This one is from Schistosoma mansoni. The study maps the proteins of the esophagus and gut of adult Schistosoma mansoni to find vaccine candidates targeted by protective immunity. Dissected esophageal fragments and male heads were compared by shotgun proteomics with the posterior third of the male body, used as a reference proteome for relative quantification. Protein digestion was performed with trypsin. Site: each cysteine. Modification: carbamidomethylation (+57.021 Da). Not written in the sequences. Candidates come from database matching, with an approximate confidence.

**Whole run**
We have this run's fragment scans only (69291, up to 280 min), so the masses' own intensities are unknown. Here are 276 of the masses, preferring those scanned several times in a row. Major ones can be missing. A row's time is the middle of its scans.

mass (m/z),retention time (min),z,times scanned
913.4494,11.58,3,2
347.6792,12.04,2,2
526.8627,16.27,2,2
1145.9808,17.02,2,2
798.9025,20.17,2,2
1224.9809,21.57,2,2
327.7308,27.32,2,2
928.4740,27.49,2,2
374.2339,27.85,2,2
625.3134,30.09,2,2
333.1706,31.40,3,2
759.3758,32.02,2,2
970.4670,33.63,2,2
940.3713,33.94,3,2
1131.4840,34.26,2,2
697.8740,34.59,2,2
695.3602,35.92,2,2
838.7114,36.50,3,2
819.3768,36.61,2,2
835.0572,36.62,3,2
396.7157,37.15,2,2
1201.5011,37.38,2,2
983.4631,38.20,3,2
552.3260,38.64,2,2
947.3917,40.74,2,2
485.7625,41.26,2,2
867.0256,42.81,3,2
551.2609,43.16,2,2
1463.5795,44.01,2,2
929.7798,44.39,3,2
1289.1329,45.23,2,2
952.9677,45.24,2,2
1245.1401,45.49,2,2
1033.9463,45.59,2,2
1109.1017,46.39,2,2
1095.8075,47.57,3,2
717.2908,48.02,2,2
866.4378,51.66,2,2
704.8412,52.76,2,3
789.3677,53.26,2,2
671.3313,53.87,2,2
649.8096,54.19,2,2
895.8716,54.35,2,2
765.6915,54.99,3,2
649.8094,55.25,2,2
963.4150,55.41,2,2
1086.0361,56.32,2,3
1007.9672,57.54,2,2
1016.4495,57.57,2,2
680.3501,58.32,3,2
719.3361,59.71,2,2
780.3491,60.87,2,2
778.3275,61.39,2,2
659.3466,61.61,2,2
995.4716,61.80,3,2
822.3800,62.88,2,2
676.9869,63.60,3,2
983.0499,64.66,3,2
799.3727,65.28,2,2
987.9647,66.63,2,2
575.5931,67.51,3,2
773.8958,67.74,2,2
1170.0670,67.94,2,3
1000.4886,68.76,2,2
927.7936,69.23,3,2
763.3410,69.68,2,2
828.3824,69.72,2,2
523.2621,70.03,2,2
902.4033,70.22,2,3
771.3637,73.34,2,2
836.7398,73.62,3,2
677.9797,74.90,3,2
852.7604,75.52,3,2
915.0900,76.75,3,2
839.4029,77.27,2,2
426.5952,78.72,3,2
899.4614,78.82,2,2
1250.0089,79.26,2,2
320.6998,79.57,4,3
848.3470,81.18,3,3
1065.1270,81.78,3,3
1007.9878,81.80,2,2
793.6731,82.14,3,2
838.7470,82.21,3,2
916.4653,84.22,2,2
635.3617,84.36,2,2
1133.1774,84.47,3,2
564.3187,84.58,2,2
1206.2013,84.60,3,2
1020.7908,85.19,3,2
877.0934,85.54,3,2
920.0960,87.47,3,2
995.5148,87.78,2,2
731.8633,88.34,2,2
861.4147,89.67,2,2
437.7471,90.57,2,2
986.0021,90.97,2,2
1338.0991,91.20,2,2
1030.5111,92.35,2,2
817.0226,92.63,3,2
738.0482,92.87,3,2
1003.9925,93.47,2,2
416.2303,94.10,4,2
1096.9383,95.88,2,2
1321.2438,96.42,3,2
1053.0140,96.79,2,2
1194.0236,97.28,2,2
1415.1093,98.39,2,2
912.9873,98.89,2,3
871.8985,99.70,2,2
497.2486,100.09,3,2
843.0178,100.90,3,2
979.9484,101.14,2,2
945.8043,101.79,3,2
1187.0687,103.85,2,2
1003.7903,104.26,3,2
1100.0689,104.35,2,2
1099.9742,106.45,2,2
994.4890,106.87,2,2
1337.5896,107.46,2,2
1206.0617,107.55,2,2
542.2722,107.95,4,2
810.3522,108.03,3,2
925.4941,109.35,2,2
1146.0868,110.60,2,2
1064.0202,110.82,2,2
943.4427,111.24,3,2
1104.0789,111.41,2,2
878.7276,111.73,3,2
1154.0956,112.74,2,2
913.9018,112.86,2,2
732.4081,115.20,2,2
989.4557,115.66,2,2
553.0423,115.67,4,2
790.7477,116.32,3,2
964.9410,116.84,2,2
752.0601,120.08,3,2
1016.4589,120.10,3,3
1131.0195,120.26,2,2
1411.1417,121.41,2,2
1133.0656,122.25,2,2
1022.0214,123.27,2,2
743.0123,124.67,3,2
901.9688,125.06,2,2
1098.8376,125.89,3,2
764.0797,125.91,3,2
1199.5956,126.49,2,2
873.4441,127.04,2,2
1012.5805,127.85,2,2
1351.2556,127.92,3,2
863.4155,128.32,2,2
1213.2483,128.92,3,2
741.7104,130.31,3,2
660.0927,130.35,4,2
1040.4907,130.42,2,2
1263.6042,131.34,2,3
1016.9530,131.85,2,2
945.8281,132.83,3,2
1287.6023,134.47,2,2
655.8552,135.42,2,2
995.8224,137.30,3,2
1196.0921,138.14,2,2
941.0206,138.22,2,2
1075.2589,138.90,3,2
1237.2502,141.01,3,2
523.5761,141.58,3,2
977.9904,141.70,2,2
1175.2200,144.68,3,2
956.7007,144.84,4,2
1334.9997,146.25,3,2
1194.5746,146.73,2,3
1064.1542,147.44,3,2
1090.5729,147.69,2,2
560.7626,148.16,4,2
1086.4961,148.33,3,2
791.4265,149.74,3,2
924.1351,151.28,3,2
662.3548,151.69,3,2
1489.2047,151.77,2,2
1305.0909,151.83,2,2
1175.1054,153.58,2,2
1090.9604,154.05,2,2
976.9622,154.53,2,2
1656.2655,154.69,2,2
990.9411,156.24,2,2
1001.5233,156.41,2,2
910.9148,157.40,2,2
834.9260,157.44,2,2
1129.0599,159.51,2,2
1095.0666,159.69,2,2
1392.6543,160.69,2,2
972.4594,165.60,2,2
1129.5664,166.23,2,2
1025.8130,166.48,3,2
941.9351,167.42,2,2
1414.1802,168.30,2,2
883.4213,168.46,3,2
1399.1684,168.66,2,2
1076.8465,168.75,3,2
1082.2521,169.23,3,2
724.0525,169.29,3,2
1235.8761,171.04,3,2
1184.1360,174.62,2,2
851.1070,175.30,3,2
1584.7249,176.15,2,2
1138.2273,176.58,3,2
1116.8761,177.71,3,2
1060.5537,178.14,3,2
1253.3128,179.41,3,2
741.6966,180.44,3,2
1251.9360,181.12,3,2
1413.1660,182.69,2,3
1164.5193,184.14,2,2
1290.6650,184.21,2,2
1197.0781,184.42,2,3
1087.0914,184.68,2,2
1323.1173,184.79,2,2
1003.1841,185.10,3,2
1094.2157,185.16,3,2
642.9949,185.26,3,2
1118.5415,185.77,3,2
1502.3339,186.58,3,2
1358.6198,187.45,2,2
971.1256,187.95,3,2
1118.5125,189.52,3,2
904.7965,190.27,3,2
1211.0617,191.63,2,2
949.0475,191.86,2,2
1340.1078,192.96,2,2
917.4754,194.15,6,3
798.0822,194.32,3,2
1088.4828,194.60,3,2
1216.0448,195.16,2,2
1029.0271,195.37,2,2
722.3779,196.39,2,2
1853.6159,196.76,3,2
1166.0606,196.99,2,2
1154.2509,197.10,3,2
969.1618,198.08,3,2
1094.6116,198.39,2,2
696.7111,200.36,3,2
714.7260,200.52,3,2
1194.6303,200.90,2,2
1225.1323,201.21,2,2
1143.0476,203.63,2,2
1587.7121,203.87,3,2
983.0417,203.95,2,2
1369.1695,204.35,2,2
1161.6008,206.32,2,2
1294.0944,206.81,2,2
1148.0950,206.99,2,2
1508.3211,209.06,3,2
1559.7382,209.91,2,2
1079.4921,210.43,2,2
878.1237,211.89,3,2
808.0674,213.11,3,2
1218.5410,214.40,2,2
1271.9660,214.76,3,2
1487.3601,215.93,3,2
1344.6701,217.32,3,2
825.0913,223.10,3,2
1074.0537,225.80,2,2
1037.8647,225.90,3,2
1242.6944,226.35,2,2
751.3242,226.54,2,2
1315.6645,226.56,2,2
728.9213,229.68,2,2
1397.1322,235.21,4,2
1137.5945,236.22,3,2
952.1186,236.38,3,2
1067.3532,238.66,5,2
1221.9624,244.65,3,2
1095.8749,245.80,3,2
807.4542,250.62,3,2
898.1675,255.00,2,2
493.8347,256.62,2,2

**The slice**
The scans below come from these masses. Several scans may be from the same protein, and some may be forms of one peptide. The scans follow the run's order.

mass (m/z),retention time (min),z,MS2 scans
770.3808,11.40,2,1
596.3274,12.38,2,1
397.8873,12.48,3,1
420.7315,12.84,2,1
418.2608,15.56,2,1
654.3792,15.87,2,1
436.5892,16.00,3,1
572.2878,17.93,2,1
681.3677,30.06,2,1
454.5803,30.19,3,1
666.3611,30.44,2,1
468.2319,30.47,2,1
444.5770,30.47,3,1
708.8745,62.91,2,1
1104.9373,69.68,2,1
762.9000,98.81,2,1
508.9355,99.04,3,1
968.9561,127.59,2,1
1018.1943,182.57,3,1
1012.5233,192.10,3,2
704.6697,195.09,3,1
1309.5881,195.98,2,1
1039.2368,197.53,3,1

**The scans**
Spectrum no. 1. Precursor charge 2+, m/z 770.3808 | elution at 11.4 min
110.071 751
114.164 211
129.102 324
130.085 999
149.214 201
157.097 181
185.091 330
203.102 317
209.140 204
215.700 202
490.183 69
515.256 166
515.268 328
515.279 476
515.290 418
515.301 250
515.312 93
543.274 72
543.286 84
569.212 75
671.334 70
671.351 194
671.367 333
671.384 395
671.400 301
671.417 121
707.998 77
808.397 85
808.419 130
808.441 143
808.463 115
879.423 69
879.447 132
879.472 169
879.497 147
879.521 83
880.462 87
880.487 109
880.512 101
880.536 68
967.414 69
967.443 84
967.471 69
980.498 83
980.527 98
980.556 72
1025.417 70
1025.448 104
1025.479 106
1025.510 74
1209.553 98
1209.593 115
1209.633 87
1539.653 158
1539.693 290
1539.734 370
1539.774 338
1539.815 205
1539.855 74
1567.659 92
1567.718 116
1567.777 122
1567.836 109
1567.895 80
ID: TTQDNTAHRPPSSK
Match confidence: 0.99
Alternatives: none
Protein: Putative microtubule-associated protein (A0A3Q0KMF7)
Peak identities: immonium H (110.071), y1-H2O (129.102), y1-NH3 (130.085), b2-H2O (185.091), b2 (203.102), y5 (515.279), y6 (671.384), y7 (808.441), y8 (879.472), y9 (980.527), b9 (1025.479), y11 (1209.593)

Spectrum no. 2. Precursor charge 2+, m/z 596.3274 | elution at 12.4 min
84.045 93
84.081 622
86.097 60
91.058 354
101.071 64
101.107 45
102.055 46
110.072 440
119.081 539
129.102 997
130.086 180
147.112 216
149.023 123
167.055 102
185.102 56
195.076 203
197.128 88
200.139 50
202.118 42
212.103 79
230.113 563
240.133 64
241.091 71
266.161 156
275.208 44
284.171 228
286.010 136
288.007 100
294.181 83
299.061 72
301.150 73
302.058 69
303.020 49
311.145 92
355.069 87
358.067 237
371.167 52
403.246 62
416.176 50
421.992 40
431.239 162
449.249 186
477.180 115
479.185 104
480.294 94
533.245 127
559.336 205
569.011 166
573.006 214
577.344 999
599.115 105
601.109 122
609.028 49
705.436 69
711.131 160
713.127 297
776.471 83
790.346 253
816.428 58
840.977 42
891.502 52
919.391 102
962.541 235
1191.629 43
ID: TQADAKPPVHK
Match confidence: 0.99
Alternatives: none
Protein: Putative microtubule-associated protein (A0A3Q0KMF7)
Peak identities: immonium Q-NH3 (84.045), immonium K-NH3 (84.081), immonium Q (101.071), immonium K (101.107), immonium H (110.072), y1-H2O (129.102), y1-NH3 (130.086), y1 (147.112), a2 (202.118), b2-H2O (212.103), b2 (230.113), y2-H2O (266.161), y2 (284.171), internal PPV (294.181), b3 (301.150), b4 (416.176), internal PPVH (431.239), y4 (480.294), y5 (577.344), y6 (705.436), y7 (776.471), y8 (891.502), y9 (962.541)

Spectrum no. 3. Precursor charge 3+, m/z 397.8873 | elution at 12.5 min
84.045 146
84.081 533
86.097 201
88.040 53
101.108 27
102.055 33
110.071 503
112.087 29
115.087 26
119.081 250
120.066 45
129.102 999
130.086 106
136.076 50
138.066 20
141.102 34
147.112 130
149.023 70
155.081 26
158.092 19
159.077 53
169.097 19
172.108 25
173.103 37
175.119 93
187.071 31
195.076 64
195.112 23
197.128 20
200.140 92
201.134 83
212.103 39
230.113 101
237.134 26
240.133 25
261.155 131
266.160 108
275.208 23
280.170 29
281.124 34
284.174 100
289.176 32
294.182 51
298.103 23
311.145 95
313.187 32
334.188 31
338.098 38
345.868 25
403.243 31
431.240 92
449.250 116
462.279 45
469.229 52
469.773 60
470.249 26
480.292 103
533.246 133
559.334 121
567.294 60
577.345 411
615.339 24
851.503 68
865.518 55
Same neutral mass as scan 2, in a different charge state and at about the same time. Recurring here: that scan's b2, y1, y2, y4 and y5.
ID: TQADAKPPVHK
Match confidence: 0.99
Alternatives: none
Protein: Putative microtubule-associated protein (A0A3Q0KMF7)
Peak identities: immonium Q-NH3 (84.045), immonium K-NH3 (84.081), immonium D (88.040), immonium K (101.108), immonium H (110.071), y1-H2O (129.102), y1-NH3 (130.086), y1 (147.112), b2-H2O (212.103), b2 (230.113), y2-H2O (266.160), y2 (284.174), y5^2+ (289.176), internal PPV (294.182), internal PVH (334.188), internal PPVH (431.240), y4-H2O (462.279), y4 (480.292), y5 (577.345)

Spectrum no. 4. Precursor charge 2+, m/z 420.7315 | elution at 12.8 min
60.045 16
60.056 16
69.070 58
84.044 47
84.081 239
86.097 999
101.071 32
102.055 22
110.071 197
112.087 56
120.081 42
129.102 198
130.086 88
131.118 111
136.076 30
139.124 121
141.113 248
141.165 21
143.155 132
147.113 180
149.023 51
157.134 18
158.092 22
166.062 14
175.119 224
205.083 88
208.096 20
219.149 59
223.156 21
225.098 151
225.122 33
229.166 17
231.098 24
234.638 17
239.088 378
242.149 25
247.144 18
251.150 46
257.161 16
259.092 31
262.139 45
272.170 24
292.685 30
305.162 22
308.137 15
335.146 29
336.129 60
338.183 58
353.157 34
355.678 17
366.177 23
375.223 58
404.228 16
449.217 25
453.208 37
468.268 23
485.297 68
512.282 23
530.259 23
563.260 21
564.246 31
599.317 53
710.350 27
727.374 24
ID: IQSHLDK
Match confidence: 0.99
Alternatives: none
Protein: Putative microtubule-associated protein (A0A3Q0KMF7)
Peak identities: immonium S (60.045), immonium Q-NH3 (84.044), immonium K-NH3 (84.081), immonium L/I (86.097), immonium Q (101.071), immonium H (110.071), y1-H2O (129.102), y1-NH3 (130.086), y1 (147.113), b2-NH3 (225.122), b2 (242.149), y2 (262.139), internal QSH-H2O (335.146), internal SHL (338.183), internal QSH (353.157), y6-NH3^2+ (355.678), internal HLD (366.177), y3 (375.223), b4-NH3 (449.217), internal SHLD (453.208), y4 (512.282), y5 (599.317), y6-NH3 (710.350), y6 (727.374)

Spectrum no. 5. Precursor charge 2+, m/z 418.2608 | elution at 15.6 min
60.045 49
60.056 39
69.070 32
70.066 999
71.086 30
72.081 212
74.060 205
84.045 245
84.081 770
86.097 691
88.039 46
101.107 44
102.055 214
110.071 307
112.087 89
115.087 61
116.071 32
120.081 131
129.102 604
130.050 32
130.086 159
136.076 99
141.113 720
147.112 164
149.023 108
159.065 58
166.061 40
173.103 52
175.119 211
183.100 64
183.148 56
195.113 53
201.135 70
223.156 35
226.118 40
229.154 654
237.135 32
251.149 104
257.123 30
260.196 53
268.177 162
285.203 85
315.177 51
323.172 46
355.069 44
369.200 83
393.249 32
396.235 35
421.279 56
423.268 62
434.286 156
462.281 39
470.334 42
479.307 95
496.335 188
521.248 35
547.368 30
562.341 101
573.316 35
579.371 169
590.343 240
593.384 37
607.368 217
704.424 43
ID: KRPPQPL
Match confidence: 0.85
Alternatives: anything else, probability 0.15
Protein: Putative microtubule-associated protein (A0A3Q0KMF7)
Peak identities: immonium P (70.066), immonium Q-NH3 (84.045), immonium K-NH3 (84.081), immonium L/I (86.097), a1 (101.107), immonium R-NH3 (112.087), y2 (229.154), b2-NH3 (268.177), b2 (285.203), internal PPQ (323.172), b4-NH3 (462.281), b4 (479.307), a5 (579.371), b5-NH3 (590.343), b5 (607.368), b6 (704.424)

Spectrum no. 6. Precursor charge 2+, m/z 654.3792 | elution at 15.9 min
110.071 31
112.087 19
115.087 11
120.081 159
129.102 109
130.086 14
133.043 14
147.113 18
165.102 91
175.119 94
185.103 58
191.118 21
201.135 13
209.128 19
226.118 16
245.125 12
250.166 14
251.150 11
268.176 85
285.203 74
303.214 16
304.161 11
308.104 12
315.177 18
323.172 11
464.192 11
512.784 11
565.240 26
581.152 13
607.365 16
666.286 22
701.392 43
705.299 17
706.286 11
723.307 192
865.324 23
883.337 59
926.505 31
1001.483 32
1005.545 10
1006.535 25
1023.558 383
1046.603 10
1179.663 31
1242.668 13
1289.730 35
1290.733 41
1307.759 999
Relative to scan 5, the neutral mass is about 472.24 Da heavier. The peaks in common include scan 5's b2 and b5. Shifted by that mass: scan 5's y2 to 701.392 (y7 here).
ID: KRPPQPLSAASR
Match confidence: 0.99
Alternatives: none
Protein: Putative microtubule-associated protein (A0A3Q0KMF7)
Peak identities: immonium R-NH3 (112.087), y1 (175.119), y2-NH3 (245.125), b2-NH3 (268.176), b2 (285.203), y3-H2O (315.177), internal PPQ (323.172), b5 (607.365), y7 (701.392), y9 (926.505), y10-H2O (1005.545), y10-NH3 (1006.535), y10 (1023.558), b10 (1046.603), y11 (1179.663), precursor (1307.759)

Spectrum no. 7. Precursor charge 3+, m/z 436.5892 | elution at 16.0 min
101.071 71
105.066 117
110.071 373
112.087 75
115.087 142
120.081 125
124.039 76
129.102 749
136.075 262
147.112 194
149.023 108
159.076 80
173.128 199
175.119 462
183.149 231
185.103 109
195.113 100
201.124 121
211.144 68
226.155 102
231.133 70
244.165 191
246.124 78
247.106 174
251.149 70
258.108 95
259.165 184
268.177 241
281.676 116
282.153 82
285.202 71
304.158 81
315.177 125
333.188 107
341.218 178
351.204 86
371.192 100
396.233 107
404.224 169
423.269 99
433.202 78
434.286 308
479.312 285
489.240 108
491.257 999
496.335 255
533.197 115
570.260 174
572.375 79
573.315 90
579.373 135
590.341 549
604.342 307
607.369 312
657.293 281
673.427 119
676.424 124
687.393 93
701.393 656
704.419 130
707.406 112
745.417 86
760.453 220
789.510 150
Same neutral mass as scan 6, in a different charge state and at about the same time. Recurring here: scan 6's b2, b5, y1 and y7.
ID: KRPPQPLSAASR
Match confidence: 0.99
Alternatives: none
Protein: Putative microtubule-associated protein (A0A3Q0KMF7)
Peak identities: immonium Q (101.071), immonium R-NH3 (112.087), y1 (175.119), b2-NH3 (268.177), b2 (285.202), y3-H2O (315.177), y3 (333.188), y7^2+ (351.204), y4 (404.224), b4 (479.312), y5 (491.257), a5 (579.373), y11^2+ (590.341), y6 (604.342), b5 (607.369), a6 (676.424), b6-NH3 (687.393), y7 (701.393), b6 (704.419)

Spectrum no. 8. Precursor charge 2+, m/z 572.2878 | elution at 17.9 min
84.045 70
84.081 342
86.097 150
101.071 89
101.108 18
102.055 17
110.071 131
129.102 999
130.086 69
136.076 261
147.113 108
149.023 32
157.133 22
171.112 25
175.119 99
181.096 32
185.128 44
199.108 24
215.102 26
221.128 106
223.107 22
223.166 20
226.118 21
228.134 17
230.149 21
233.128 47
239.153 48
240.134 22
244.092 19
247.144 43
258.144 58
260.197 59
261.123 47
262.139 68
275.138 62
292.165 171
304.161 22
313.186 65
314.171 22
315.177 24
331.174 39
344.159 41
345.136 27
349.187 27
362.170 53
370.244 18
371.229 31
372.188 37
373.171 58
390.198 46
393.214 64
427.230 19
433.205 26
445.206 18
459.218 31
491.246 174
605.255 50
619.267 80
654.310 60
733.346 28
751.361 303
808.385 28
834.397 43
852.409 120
ID: YKTPYTQDK
Match confidence: 0.99
Alternatives: none
Protein: Cathepsin B-like cysteine proteinase (P25792)
Peak identities: immonium Q-NH3 (84.045), immonium K-NH3 (84.081), immonium Q (101.071), immonium K (101.108), y1-H2O (129.102), y1-NH3 (130.086), immonium Y (136.076), y1 (147.113), y2 (262.139), b2-NH3 (275.138), b2 (292.165), internal TPY-H2O (344.159), internal TPY (362.170), y3-H2O (372.188), y3-NH3 (373.171), y3 (390.198), b3 (393.214), b7-NH3^2+ (433.205), y4 (491.246), internal PYTQD (605.255), y5 (654.310), y6-H2O (733.346), y6 (751.361), y7-H2O (834.397), y7 (852.409)

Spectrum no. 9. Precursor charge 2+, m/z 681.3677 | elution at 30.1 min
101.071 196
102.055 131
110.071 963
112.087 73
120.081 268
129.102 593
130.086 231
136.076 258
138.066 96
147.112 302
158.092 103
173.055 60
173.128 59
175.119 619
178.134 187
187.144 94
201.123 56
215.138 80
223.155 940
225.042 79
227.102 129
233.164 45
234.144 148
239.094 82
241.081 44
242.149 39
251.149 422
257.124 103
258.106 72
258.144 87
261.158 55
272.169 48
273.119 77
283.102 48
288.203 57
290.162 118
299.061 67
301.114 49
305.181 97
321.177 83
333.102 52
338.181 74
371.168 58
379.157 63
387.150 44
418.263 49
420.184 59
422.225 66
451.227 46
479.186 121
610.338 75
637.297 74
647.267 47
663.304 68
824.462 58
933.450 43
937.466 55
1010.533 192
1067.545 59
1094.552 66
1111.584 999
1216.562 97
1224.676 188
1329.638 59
ID: HITGETLGGHAIR
Match confidence: 0.99
Alternatives: none
Protein: a variant or close relative of Cathepsin B-like cysteine proteinase (P25792)
Peak identities: immonium E (102.055), immonium H (110.071), immonium R-NH3 (112.087), y1-NH3 (158.092), y1 (175.119), internal IT-CO (187.144), internal IT (215.138), a2 (223.155), b2 (251.149), y2 (288.203), y6 (610.338), y8 (824.462), y10 (1010.533), y11-NH3 (1094.552), y11 (1111.584), y12 (1224.676)
Apparently also in the isolation window: DGQQEEQELASK/2 at m/z 681.31, with y1 (147.112), b2 (173.055), y2 (234.144), b3 (301.114), y3 (305.181), y4 (418.263), y8 (933.450)

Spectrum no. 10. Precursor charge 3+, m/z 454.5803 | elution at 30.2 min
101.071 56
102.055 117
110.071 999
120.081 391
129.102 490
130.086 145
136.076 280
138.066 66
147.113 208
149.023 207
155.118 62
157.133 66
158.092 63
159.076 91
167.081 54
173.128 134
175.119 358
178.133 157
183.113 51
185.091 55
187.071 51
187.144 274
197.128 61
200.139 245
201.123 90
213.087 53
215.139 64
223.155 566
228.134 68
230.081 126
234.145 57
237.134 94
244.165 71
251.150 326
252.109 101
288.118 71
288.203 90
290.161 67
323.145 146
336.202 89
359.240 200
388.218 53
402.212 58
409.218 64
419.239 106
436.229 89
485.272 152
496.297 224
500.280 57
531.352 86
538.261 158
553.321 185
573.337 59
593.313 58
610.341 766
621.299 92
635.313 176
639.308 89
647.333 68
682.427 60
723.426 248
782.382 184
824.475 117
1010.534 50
Same neutral mass as scan 9, in a different charge state and at about the same time. The peaks in common include that scan's b2, y1, y2, y6, y8 and y10.
ID: HITGETLGGHAIR
Match confidence: 0.99
Alternatives: none
Protein: a variant or close relative of Cathepsin B-like cysteine proteinase (P25792)
Peak identities: immonium E (102.055), immonium H (110.071), y1-NH3 (158.092), internal TG (159.076), y1 (175.119), internal GE (187.071), internal IT-CO (187.144), internal IT-H2O (197.128), internal IT (215.139), a2 (223.155), internal LGG (228.134), b2 (251.150), internal GGH (252.109), internal TGE (288.118), y2 (288.203), internal GGHA (323.145), y3 (359.240), b4 (409.218), y4 (496.297), b5 (538.261), y5 (553.321), y6-NH3 (593.313), y6 (610.341), b6-H2O (621.299), b6 (639.308), y7 (723.426), y8 (824.475), y10 (1010.534)

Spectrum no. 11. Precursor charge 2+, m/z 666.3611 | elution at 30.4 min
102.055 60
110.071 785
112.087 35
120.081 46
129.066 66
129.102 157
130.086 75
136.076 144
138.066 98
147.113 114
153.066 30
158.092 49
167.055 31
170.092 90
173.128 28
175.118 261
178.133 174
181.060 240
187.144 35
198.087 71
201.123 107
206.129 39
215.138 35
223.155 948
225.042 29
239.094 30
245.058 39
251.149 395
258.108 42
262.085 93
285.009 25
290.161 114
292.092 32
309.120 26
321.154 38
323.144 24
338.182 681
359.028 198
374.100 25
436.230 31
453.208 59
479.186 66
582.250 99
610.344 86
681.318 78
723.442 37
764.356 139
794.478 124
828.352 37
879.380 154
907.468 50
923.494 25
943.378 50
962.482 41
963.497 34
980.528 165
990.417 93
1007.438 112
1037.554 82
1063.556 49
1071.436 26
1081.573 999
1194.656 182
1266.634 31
ID: HITGEALGGHAIR
Match confidence: 0.99
Alternatives: none
Protein: Cathepsin B-like cysteine proteinase (P25792)
Peak identities: immonium E (102.055), immonium H (110.071), immonium R-NH3 (112.087), y1-NH3 (158.092), y1 (175.118), internal IT-CO (187.144), internal IT (215.138), a2 (223.155), b2 (251.149), internal GEA (258.108), internal GGHA (323.144), y6 (610.344), y9 (923.494), y10-NH3 (963.497), y10 (980.528), y11-H2O (1063.556), y11 (1081.573), y12 (1194.656)
Apparently also in the isolation window: NM(ox)QDM(ox)VEDYR/2 at m/z 666.76, with b2 (262.085), y2 (338.182), y3 (453.208), y4 (582.250), y5 (681.318), y6 (828.352), y7 (943.378), y8 (1071.436)

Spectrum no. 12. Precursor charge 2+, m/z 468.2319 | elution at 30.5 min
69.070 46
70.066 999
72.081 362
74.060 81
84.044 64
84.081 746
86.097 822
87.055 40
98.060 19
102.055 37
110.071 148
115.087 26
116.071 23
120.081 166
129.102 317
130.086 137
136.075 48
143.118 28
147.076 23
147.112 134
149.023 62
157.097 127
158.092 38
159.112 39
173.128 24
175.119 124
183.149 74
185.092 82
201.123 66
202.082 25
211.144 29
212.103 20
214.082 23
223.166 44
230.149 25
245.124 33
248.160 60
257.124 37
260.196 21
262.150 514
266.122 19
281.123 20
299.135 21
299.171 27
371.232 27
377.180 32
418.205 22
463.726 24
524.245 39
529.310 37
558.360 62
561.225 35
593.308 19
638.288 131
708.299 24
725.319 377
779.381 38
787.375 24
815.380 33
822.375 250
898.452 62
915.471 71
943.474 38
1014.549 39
ID: IPSNFDSR
Match confidence: 0.99
Alternatives: none
Protein: Cathepsin B-like cysteine proteinase (P25792)
Peak identities: immonium P (70.066), immonium L/I (86.097), immonium N (87.055), immonium F (120.081), internal PS-CO (157.097), y1-NH3 (158.092), y1 (175.119), a2 (183.149), internal PS (185.092), internal SN (202.082), b2 (211.144), y2-NH3 (245.124), y2 (262.150), internal PSN-H2O (281.123), internal PSN (299.135), y3 (377.180), y4 (524.245), y5 (638.288), y6-NH3 (708.299), y6 (725.319), y7 (822.375)

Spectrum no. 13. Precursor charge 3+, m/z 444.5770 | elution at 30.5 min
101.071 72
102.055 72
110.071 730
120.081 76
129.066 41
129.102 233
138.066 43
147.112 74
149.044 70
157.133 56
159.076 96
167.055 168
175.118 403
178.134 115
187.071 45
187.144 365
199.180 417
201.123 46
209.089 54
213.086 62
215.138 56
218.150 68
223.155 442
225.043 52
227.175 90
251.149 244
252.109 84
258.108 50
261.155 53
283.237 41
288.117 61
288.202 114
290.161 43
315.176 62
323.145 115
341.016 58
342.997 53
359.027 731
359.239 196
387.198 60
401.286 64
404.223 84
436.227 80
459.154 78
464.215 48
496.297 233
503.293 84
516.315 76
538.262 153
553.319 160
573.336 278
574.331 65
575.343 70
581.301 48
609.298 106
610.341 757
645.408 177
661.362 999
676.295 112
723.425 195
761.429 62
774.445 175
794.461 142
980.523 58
The same neutral mass as scan 11, in a different charge state and at about the same time. Recurring here: scan 11's b2, y1, y6 and y10.
ID: HITGEALGGHAIR
Match confidence: 0.99
Alternatives: none
Protein: Cathepsin B-like cysteine proteinase (P25792)
Peak identities: immonium E (102.055), immonium H (110.071), y1 (175.118), a2 (223.155), b2 (251.149), internal GGH (252.109), internal GEA (258.108), internal TGE (288.117), y2 (288.202), internal GGHA (323.145), y3 (359.239), y4 (496.297), b5 (538.262), y5 (553.319), a6 (581.301), b6 (609.298), y6 (610.341), y7 (723.425), y8 (794.461), y10 (980.523)

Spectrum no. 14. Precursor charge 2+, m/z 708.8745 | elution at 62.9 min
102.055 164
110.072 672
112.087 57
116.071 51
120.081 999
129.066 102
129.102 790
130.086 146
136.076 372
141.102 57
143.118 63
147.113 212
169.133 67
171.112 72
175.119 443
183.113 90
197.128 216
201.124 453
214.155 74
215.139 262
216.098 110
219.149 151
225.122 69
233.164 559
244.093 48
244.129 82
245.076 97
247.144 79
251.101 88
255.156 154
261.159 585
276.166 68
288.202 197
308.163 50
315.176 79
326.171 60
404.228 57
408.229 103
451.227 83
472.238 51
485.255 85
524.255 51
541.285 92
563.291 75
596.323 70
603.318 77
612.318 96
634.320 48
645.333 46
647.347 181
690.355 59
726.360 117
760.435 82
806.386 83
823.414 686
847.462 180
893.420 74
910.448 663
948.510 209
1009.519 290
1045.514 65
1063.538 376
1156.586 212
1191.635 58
ID: FLFVSPNAHQTR
Match confidence: 0.99
Alternatives: none
Protein: Putative microtubule-associated protein (A0A3Q0KMF7)
Peak identities: immonium H (110.072), immonium R-NH3 (112.087), immonium F (120.081), y1 (175.119), internal FV-CO (219.149), a2 (233.164), internal FV (247.144), b2 (261.159), y2 (276.166), y3 (404.228), b3 (408.229), y4-NH3 (524.255), y4 (541.285), y5 (612.318), y6 (726.360), y7-NH3 (806.386), y7 (823.414), y8-NH3 (893.420), y8 (910.448), y9 (1009.519), y10 (1156.586)

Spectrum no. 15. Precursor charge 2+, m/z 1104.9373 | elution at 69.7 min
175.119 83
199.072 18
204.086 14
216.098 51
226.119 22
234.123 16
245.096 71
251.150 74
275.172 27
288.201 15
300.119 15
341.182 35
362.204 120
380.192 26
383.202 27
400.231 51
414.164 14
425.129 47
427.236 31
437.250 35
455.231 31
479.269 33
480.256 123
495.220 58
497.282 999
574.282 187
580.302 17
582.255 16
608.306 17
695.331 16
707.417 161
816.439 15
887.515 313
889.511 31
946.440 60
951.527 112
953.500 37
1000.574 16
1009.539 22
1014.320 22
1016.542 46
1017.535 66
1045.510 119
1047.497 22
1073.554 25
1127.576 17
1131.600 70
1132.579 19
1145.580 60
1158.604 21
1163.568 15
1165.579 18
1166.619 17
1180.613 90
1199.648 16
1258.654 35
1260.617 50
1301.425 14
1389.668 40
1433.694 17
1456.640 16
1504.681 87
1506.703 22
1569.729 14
ID: no confident match
A peptide near this m/z would explain some peaks: LHEDLSHNVLVTM(ox)EPDSGAK/2 at m/z 1104.53, with b2 (251.150), y3 (275.172), y4 (362.204), b3 (380.192), b4 (495.220), y6 (574.282), b5 (608.306), b6 (695.331), b8 (946.440), b9 (1045.510), y11 (1163.568)

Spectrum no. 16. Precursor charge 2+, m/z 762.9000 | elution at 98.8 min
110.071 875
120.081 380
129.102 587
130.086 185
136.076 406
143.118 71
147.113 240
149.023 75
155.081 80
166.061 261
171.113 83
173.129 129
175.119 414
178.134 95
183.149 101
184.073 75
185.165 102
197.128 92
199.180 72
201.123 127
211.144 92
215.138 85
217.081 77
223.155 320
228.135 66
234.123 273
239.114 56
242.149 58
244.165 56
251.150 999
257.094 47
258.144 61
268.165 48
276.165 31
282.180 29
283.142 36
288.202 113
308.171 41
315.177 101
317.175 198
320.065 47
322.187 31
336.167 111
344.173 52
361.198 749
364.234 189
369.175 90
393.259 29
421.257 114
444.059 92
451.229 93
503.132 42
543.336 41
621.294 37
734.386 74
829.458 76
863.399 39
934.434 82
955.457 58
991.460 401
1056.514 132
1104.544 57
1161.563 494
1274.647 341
ID: LHIGIGAVSSGGDWR
Match confidence: 0.99
Alternatives: none
Protein: Putative microtubule-associated protein (A0A3Q0KMF7)
Peak identities: immonium H (110.071), internal IG-CO (143.118), internal IG (171.113), y1 (175.119), a2 (223.155), internal GIG (228.135), internal IGA (242.149), b2 (251.150), internal AVS (258.144), internal HIG (308.171), y2-NH3 (344.173), y2 (361.198), b3 (364.234), a4 (393.259), b4 (421.257), y8 (863.399), y9 (934.434), y10 (991.460), y11 (1104.544), y12 (1161.563), y13 (1274.647)

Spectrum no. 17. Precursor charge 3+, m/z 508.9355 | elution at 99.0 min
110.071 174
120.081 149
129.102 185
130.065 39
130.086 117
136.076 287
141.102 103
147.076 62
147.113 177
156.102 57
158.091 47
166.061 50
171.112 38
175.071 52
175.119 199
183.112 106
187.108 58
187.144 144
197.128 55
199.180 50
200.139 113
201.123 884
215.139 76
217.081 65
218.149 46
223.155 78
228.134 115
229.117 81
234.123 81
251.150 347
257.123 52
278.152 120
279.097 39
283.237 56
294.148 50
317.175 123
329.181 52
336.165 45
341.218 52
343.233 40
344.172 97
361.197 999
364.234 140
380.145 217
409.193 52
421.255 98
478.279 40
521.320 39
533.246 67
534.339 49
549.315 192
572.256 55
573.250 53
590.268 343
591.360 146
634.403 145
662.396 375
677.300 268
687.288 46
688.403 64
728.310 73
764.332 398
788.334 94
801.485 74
The same neutral mass as scan 16, in a different charge state and at about the same time. Recurring here: that scan's b2, b3, b4, y1 and y2.
ID: LHIGIGAVSSGGDWR
Match confidence: 0.99
Alternatives: none
Protein: Putative microtubule-associated protein (A0A3Q0KMF7)
Peak identities: immonium H (110.071), internal SS-CO (147.076), y1-NH3 (158.091), internal IG (171.112), internal SS (175.071), y1 (175.119), internal VS (187.108), a2 (223.155), internal GIG (228.134), b2 (251.150), internal IGIG (341.218), y2-NH3 (344.172), y2 (361.197), b3 (364.234), b4 (421.255), y4 (533.246), b5 (534.339), y5-H2O (572.256), y5 (590.268), b6 (591.360), a7 (634.403), b7 (662.396), y6 (677.300), y7 (764.332)

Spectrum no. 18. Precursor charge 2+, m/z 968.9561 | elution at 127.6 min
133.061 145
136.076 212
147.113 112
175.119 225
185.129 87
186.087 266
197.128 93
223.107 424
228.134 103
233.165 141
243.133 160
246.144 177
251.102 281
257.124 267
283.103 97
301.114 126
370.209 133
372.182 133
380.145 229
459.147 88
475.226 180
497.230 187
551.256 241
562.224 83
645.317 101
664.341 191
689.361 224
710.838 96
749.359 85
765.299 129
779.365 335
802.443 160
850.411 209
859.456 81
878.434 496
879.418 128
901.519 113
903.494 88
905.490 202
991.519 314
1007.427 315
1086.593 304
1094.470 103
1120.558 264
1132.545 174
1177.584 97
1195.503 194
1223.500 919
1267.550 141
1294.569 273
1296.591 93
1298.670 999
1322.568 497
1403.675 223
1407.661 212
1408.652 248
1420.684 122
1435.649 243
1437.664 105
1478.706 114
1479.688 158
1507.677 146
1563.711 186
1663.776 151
ID: GRDECFIESEVIAGQIN
Match confidence: 0.99
Alternatives: none
Protein: a variant or close relative of Cathepsin B-like cysteine proteinase (P25792)
Peak identities: y1 (133.061), y2-H2O (228.134), y2 (246.144), internal AGQ (257.124), internal IAGQ (370.209), b6 (765.299), b8 (1007.427), a10 (1195.503), b10 (1223.500), a11 (1294.569), b11 (1322.568), a12 (1407.661), b12 (1435.649), b14 (1563.711)

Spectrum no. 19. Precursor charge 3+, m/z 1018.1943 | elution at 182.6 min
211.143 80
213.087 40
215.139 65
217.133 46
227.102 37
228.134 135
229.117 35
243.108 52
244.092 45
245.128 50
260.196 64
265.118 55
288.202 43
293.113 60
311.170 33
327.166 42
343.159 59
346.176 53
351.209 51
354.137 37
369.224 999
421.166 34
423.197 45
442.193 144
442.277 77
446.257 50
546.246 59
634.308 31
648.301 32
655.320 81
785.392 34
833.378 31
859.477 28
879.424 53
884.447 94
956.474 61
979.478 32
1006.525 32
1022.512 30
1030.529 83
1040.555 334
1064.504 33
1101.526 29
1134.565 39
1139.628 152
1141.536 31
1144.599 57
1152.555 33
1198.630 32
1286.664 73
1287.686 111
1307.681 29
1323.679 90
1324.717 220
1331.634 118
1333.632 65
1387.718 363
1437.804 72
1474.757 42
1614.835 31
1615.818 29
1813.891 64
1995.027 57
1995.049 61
ID: INNPTQDPLPFTVN(deam)LPM(ox)HFSNLVGEIK
Match confidence: 0.30
Alternatives: INN(deam)PTQDPLPFTVNLPM(ox)HFSNLVGEIK, probability 0.15; INNPTQDPLPFTVNLPM(ox)HFSNLVGEIK isolated at M+1, probability 0.15; anything else, probability 0.40
The extra dalton could be deamidation or an isotope peak.
Protein: Putative microtubule-associated protein (A0A3Q0KMF7), if the peptide is right
Peak identities (best match): b2 (228.134), y2 (260.196), y4 (446.257), y8 (859.477), y18^2+ (1030.529), y23^2+ (1307.681), b24-H2O^2+ (1323.679), y12 (1387.718), y14 (1615.818)

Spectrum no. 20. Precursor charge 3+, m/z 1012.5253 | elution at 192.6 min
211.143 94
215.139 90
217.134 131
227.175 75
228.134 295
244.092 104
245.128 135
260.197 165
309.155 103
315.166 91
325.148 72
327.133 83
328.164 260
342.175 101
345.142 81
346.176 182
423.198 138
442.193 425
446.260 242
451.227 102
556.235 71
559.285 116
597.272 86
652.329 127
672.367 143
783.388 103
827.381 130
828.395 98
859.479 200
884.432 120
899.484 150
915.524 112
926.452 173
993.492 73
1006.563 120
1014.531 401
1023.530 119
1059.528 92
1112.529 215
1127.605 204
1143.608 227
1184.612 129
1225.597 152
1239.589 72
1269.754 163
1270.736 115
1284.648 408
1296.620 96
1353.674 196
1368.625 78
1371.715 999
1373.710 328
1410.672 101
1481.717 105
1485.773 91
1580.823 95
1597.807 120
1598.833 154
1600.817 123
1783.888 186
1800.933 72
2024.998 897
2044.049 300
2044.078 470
ID: INNPTQDPLPFTVNLPMHFSNLVGEIK
Match confidence: 0.90
Alternatives: none
Protein: Putative microtubule-associated protein (A0A3Q0KMF7)
Peak identities: b2 (228.134), y2 (260.197), internal TVN (315.166), b3-NH3 (325.148), internal PFT-H2O (328.164), b3 (342.175), internal TQD (345.142), internal PFT (346.176), internal PTQD (442.193), y4 (446.260), internal PFTVN (559.285), internal PTQDPL (652.329), internal PFTVNL (672.367), y8 (859.479), b9 (993.492), y9 (1006.563), y10 (1143.608), y21^2+ (1184.612), y12-H2O (1353.674), y12 (1371.715), y14-H2O (1580.823), y14 (1598.833)

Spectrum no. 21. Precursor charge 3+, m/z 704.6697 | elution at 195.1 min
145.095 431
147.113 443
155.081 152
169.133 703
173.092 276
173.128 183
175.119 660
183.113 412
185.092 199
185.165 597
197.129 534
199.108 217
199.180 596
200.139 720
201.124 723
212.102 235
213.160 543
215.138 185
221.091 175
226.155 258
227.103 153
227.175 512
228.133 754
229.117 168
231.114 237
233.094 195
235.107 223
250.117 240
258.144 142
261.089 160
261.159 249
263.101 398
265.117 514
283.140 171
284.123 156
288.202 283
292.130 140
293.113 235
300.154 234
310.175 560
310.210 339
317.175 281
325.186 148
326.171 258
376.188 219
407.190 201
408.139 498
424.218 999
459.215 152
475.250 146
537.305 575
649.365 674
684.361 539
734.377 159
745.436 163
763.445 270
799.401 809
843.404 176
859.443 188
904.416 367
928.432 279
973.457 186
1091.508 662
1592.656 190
ID: YGPVEAGFTVYEDFLNYK
Match confidence: 0.99
Alternatives: none
Protein: a variant or close relative of Cathepsin B-like cysteine proteinase (P25792)
Peak identities: y1 (147.113), b2 (221.091), internal VEA (300.154), y2 (310.175), internal PVE (326.171), internal DFL (376.188), y3-NH3 (407.190), internal YED (408.139), y3 (424.218), y4 (537.305), y5 (684.361), y6 (799.401), b9-H2O (904.416), y7 (928.432), y8 (1091.508)

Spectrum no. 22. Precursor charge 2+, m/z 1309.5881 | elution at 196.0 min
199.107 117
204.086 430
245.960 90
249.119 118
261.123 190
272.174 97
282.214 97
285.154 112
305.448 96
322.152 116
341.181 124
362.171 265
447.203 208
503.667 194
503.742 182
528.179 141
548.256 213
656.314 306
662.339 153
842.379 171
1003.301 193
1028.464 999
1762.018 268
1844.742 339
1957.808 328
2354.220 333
ID: TPYWLIANSWNEDWGENGYFR
Match confidence: 0.90
Alternatives: none
Protein: Cathepsin B-like cysteine proteinase (P25792)
Peak identities: b2 (199.107), internal PY (261.123), b3 (362.171), internal PYW (447.203), b4 (548.256), y5 (656.314), y7 (842.379), y8 (1028.464), y15 (1844.742), y16 (1957.808)

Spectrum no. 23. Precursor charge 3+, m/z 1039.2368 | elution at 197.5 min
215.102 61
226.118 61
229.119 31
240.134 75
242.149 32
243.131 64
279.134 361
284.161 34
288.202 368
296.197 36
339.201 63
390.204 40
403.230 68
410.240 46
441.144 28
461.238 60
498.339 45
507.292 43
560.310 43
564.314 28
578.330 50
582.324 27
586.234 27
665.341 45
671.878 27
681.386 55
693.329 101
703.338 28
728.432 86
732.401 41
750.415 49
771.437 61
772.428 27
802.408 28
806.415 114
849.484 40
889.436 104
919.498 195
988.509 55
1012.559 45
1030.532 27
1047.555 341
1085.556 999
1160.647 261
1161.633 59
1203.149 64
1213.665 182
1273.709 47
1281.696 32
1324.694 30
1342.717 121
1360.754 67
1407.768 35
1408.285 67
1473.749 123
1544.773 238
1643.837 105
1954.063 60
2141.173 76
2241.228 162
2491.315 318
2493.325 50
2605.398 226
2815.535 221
ID: TTVPLLSYTSVSALVIWRPTSDTEPILR
Match confidence: 0.90
Alternatives: none
Protein: Putative microtubule-associated protein (A0A3Q0KMF7)
Peak identities: b3-H2O (284.161), y2 (288.202), y4 (498.339), y6 (728.432), y25^2+ (1407.768), y17 (1954.063), y20 (2241.228), y22 (2491.315)

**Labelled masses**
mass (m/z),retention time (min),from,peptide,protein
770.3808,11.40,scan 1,TTQDNTAHRPPSSK,Putative microtubule-associated protein (A0A3Q0KMF7)
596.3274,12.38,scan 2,TQADAKPPVHK,Putative microtubule-associated protein (A0A3Q0KMF7)
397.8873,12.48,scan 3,TQADAKPPVHK,Putative microtubule-associated protein (A0A3Q0KMF7)
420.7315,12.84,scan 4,IQSHLDK,Putative microtubule-associated protein (A0A3Q0KMF7)
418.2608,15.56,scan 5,KRPPQPL,Putative microtubule-associated protein (A0A3Q0KMF7)
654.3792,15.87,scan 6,KRPPQPLSAASR,Putative microtubule-associated protein (A0A3Q0KMF7)
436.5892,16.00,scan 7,KRPPQPLSAASR,Putative microtubule-associated protein (A0A3Q0KMF7)
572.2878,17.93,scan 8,YKTPYTQDK,Cathepsin B-like cysteine proteinase (P25792)
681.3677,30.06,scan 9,HITGETLGGHAIR,a variant or close relative of Cathepsin B-like cysteine proteinase (P25792)
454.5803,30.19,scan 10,HITGETLGGHAIR,a variant or close relative of Cathepsin B-like cysteine proteinase (P25792)
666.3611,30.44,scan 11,HITGEALGGHAIR,Cathepsin B-like cysteine proteinase (P25792)
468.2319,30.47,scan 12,IPSNFDSR,Cathepsin B-like cysteine proteinase (P25792)
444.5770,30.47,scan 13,HITGEALGGHAIR,Cathepsin B-like cysteine proteinase (P25792)
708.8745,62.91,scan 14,FLFVSPNAHQTR,Putative microtubule-associated protein (A0A3Q0KMF7)
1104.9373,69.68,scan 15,unassigned,-
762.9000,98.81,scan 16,LHIGIGAVSSGGDWR,Putative microtubule-associated protein (A0A3Q0KMF7)
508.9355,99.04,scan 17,LHIGIGAVSSGGDWR,Putative microtubule-associated protein (A0A3Q0KMF7)
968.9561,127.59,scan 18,GRDECFIESEVIAGQIN,a variant or close relative of Cathepsin B-like cysteine proteinase (P25792)
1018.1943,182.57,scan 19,INNPTQDPLPFTVN(deam)LPM(ox)HFSNLVGEIK (only a guess),"Putative microtubule-associated protein (A0A3Q0KMF7), if the peptide is right"
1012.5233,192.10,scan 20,INNPTQDPLPFTVNLPMHFSNLVGEIK,Putative microtubule-associated protein (A0A3Q0KMF7)
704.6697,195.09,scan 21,YGPVEAGFTVYEDFLNYK,a variant or close relative of Cathepsin B-like cysteine proteinase (P25792)
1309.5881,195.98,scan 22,TPYWLIANSWNEDWGENGYFR,Cathepsin B-like cysteine proteinase (P25792)
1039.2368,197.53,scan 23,TTVPLLSYTSVSALVIWRPTSDTEPILR,Putative microtubule-associated protein (A0A3Q0KMF7)

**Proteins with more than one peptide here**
- Scans 1, 2, 3, 4, 5, 6, 7, 14, 16, 17, 20 and 23: 9 peptides of Putative microtubule-associated protein (A0A3Q0KMF7). These scans cover residues 41-47, 155-169, 344-370, 449-488, 516-527, 572-585 and 592-602 of its 975 residues. Scan 19 may belong here too.
- Scans 8, 9, 10, 11, 12, 13, 18, 21 and 22: 7 peptides of Cathepsin B-like cysteine proteinase (P25792) or of its close relatives.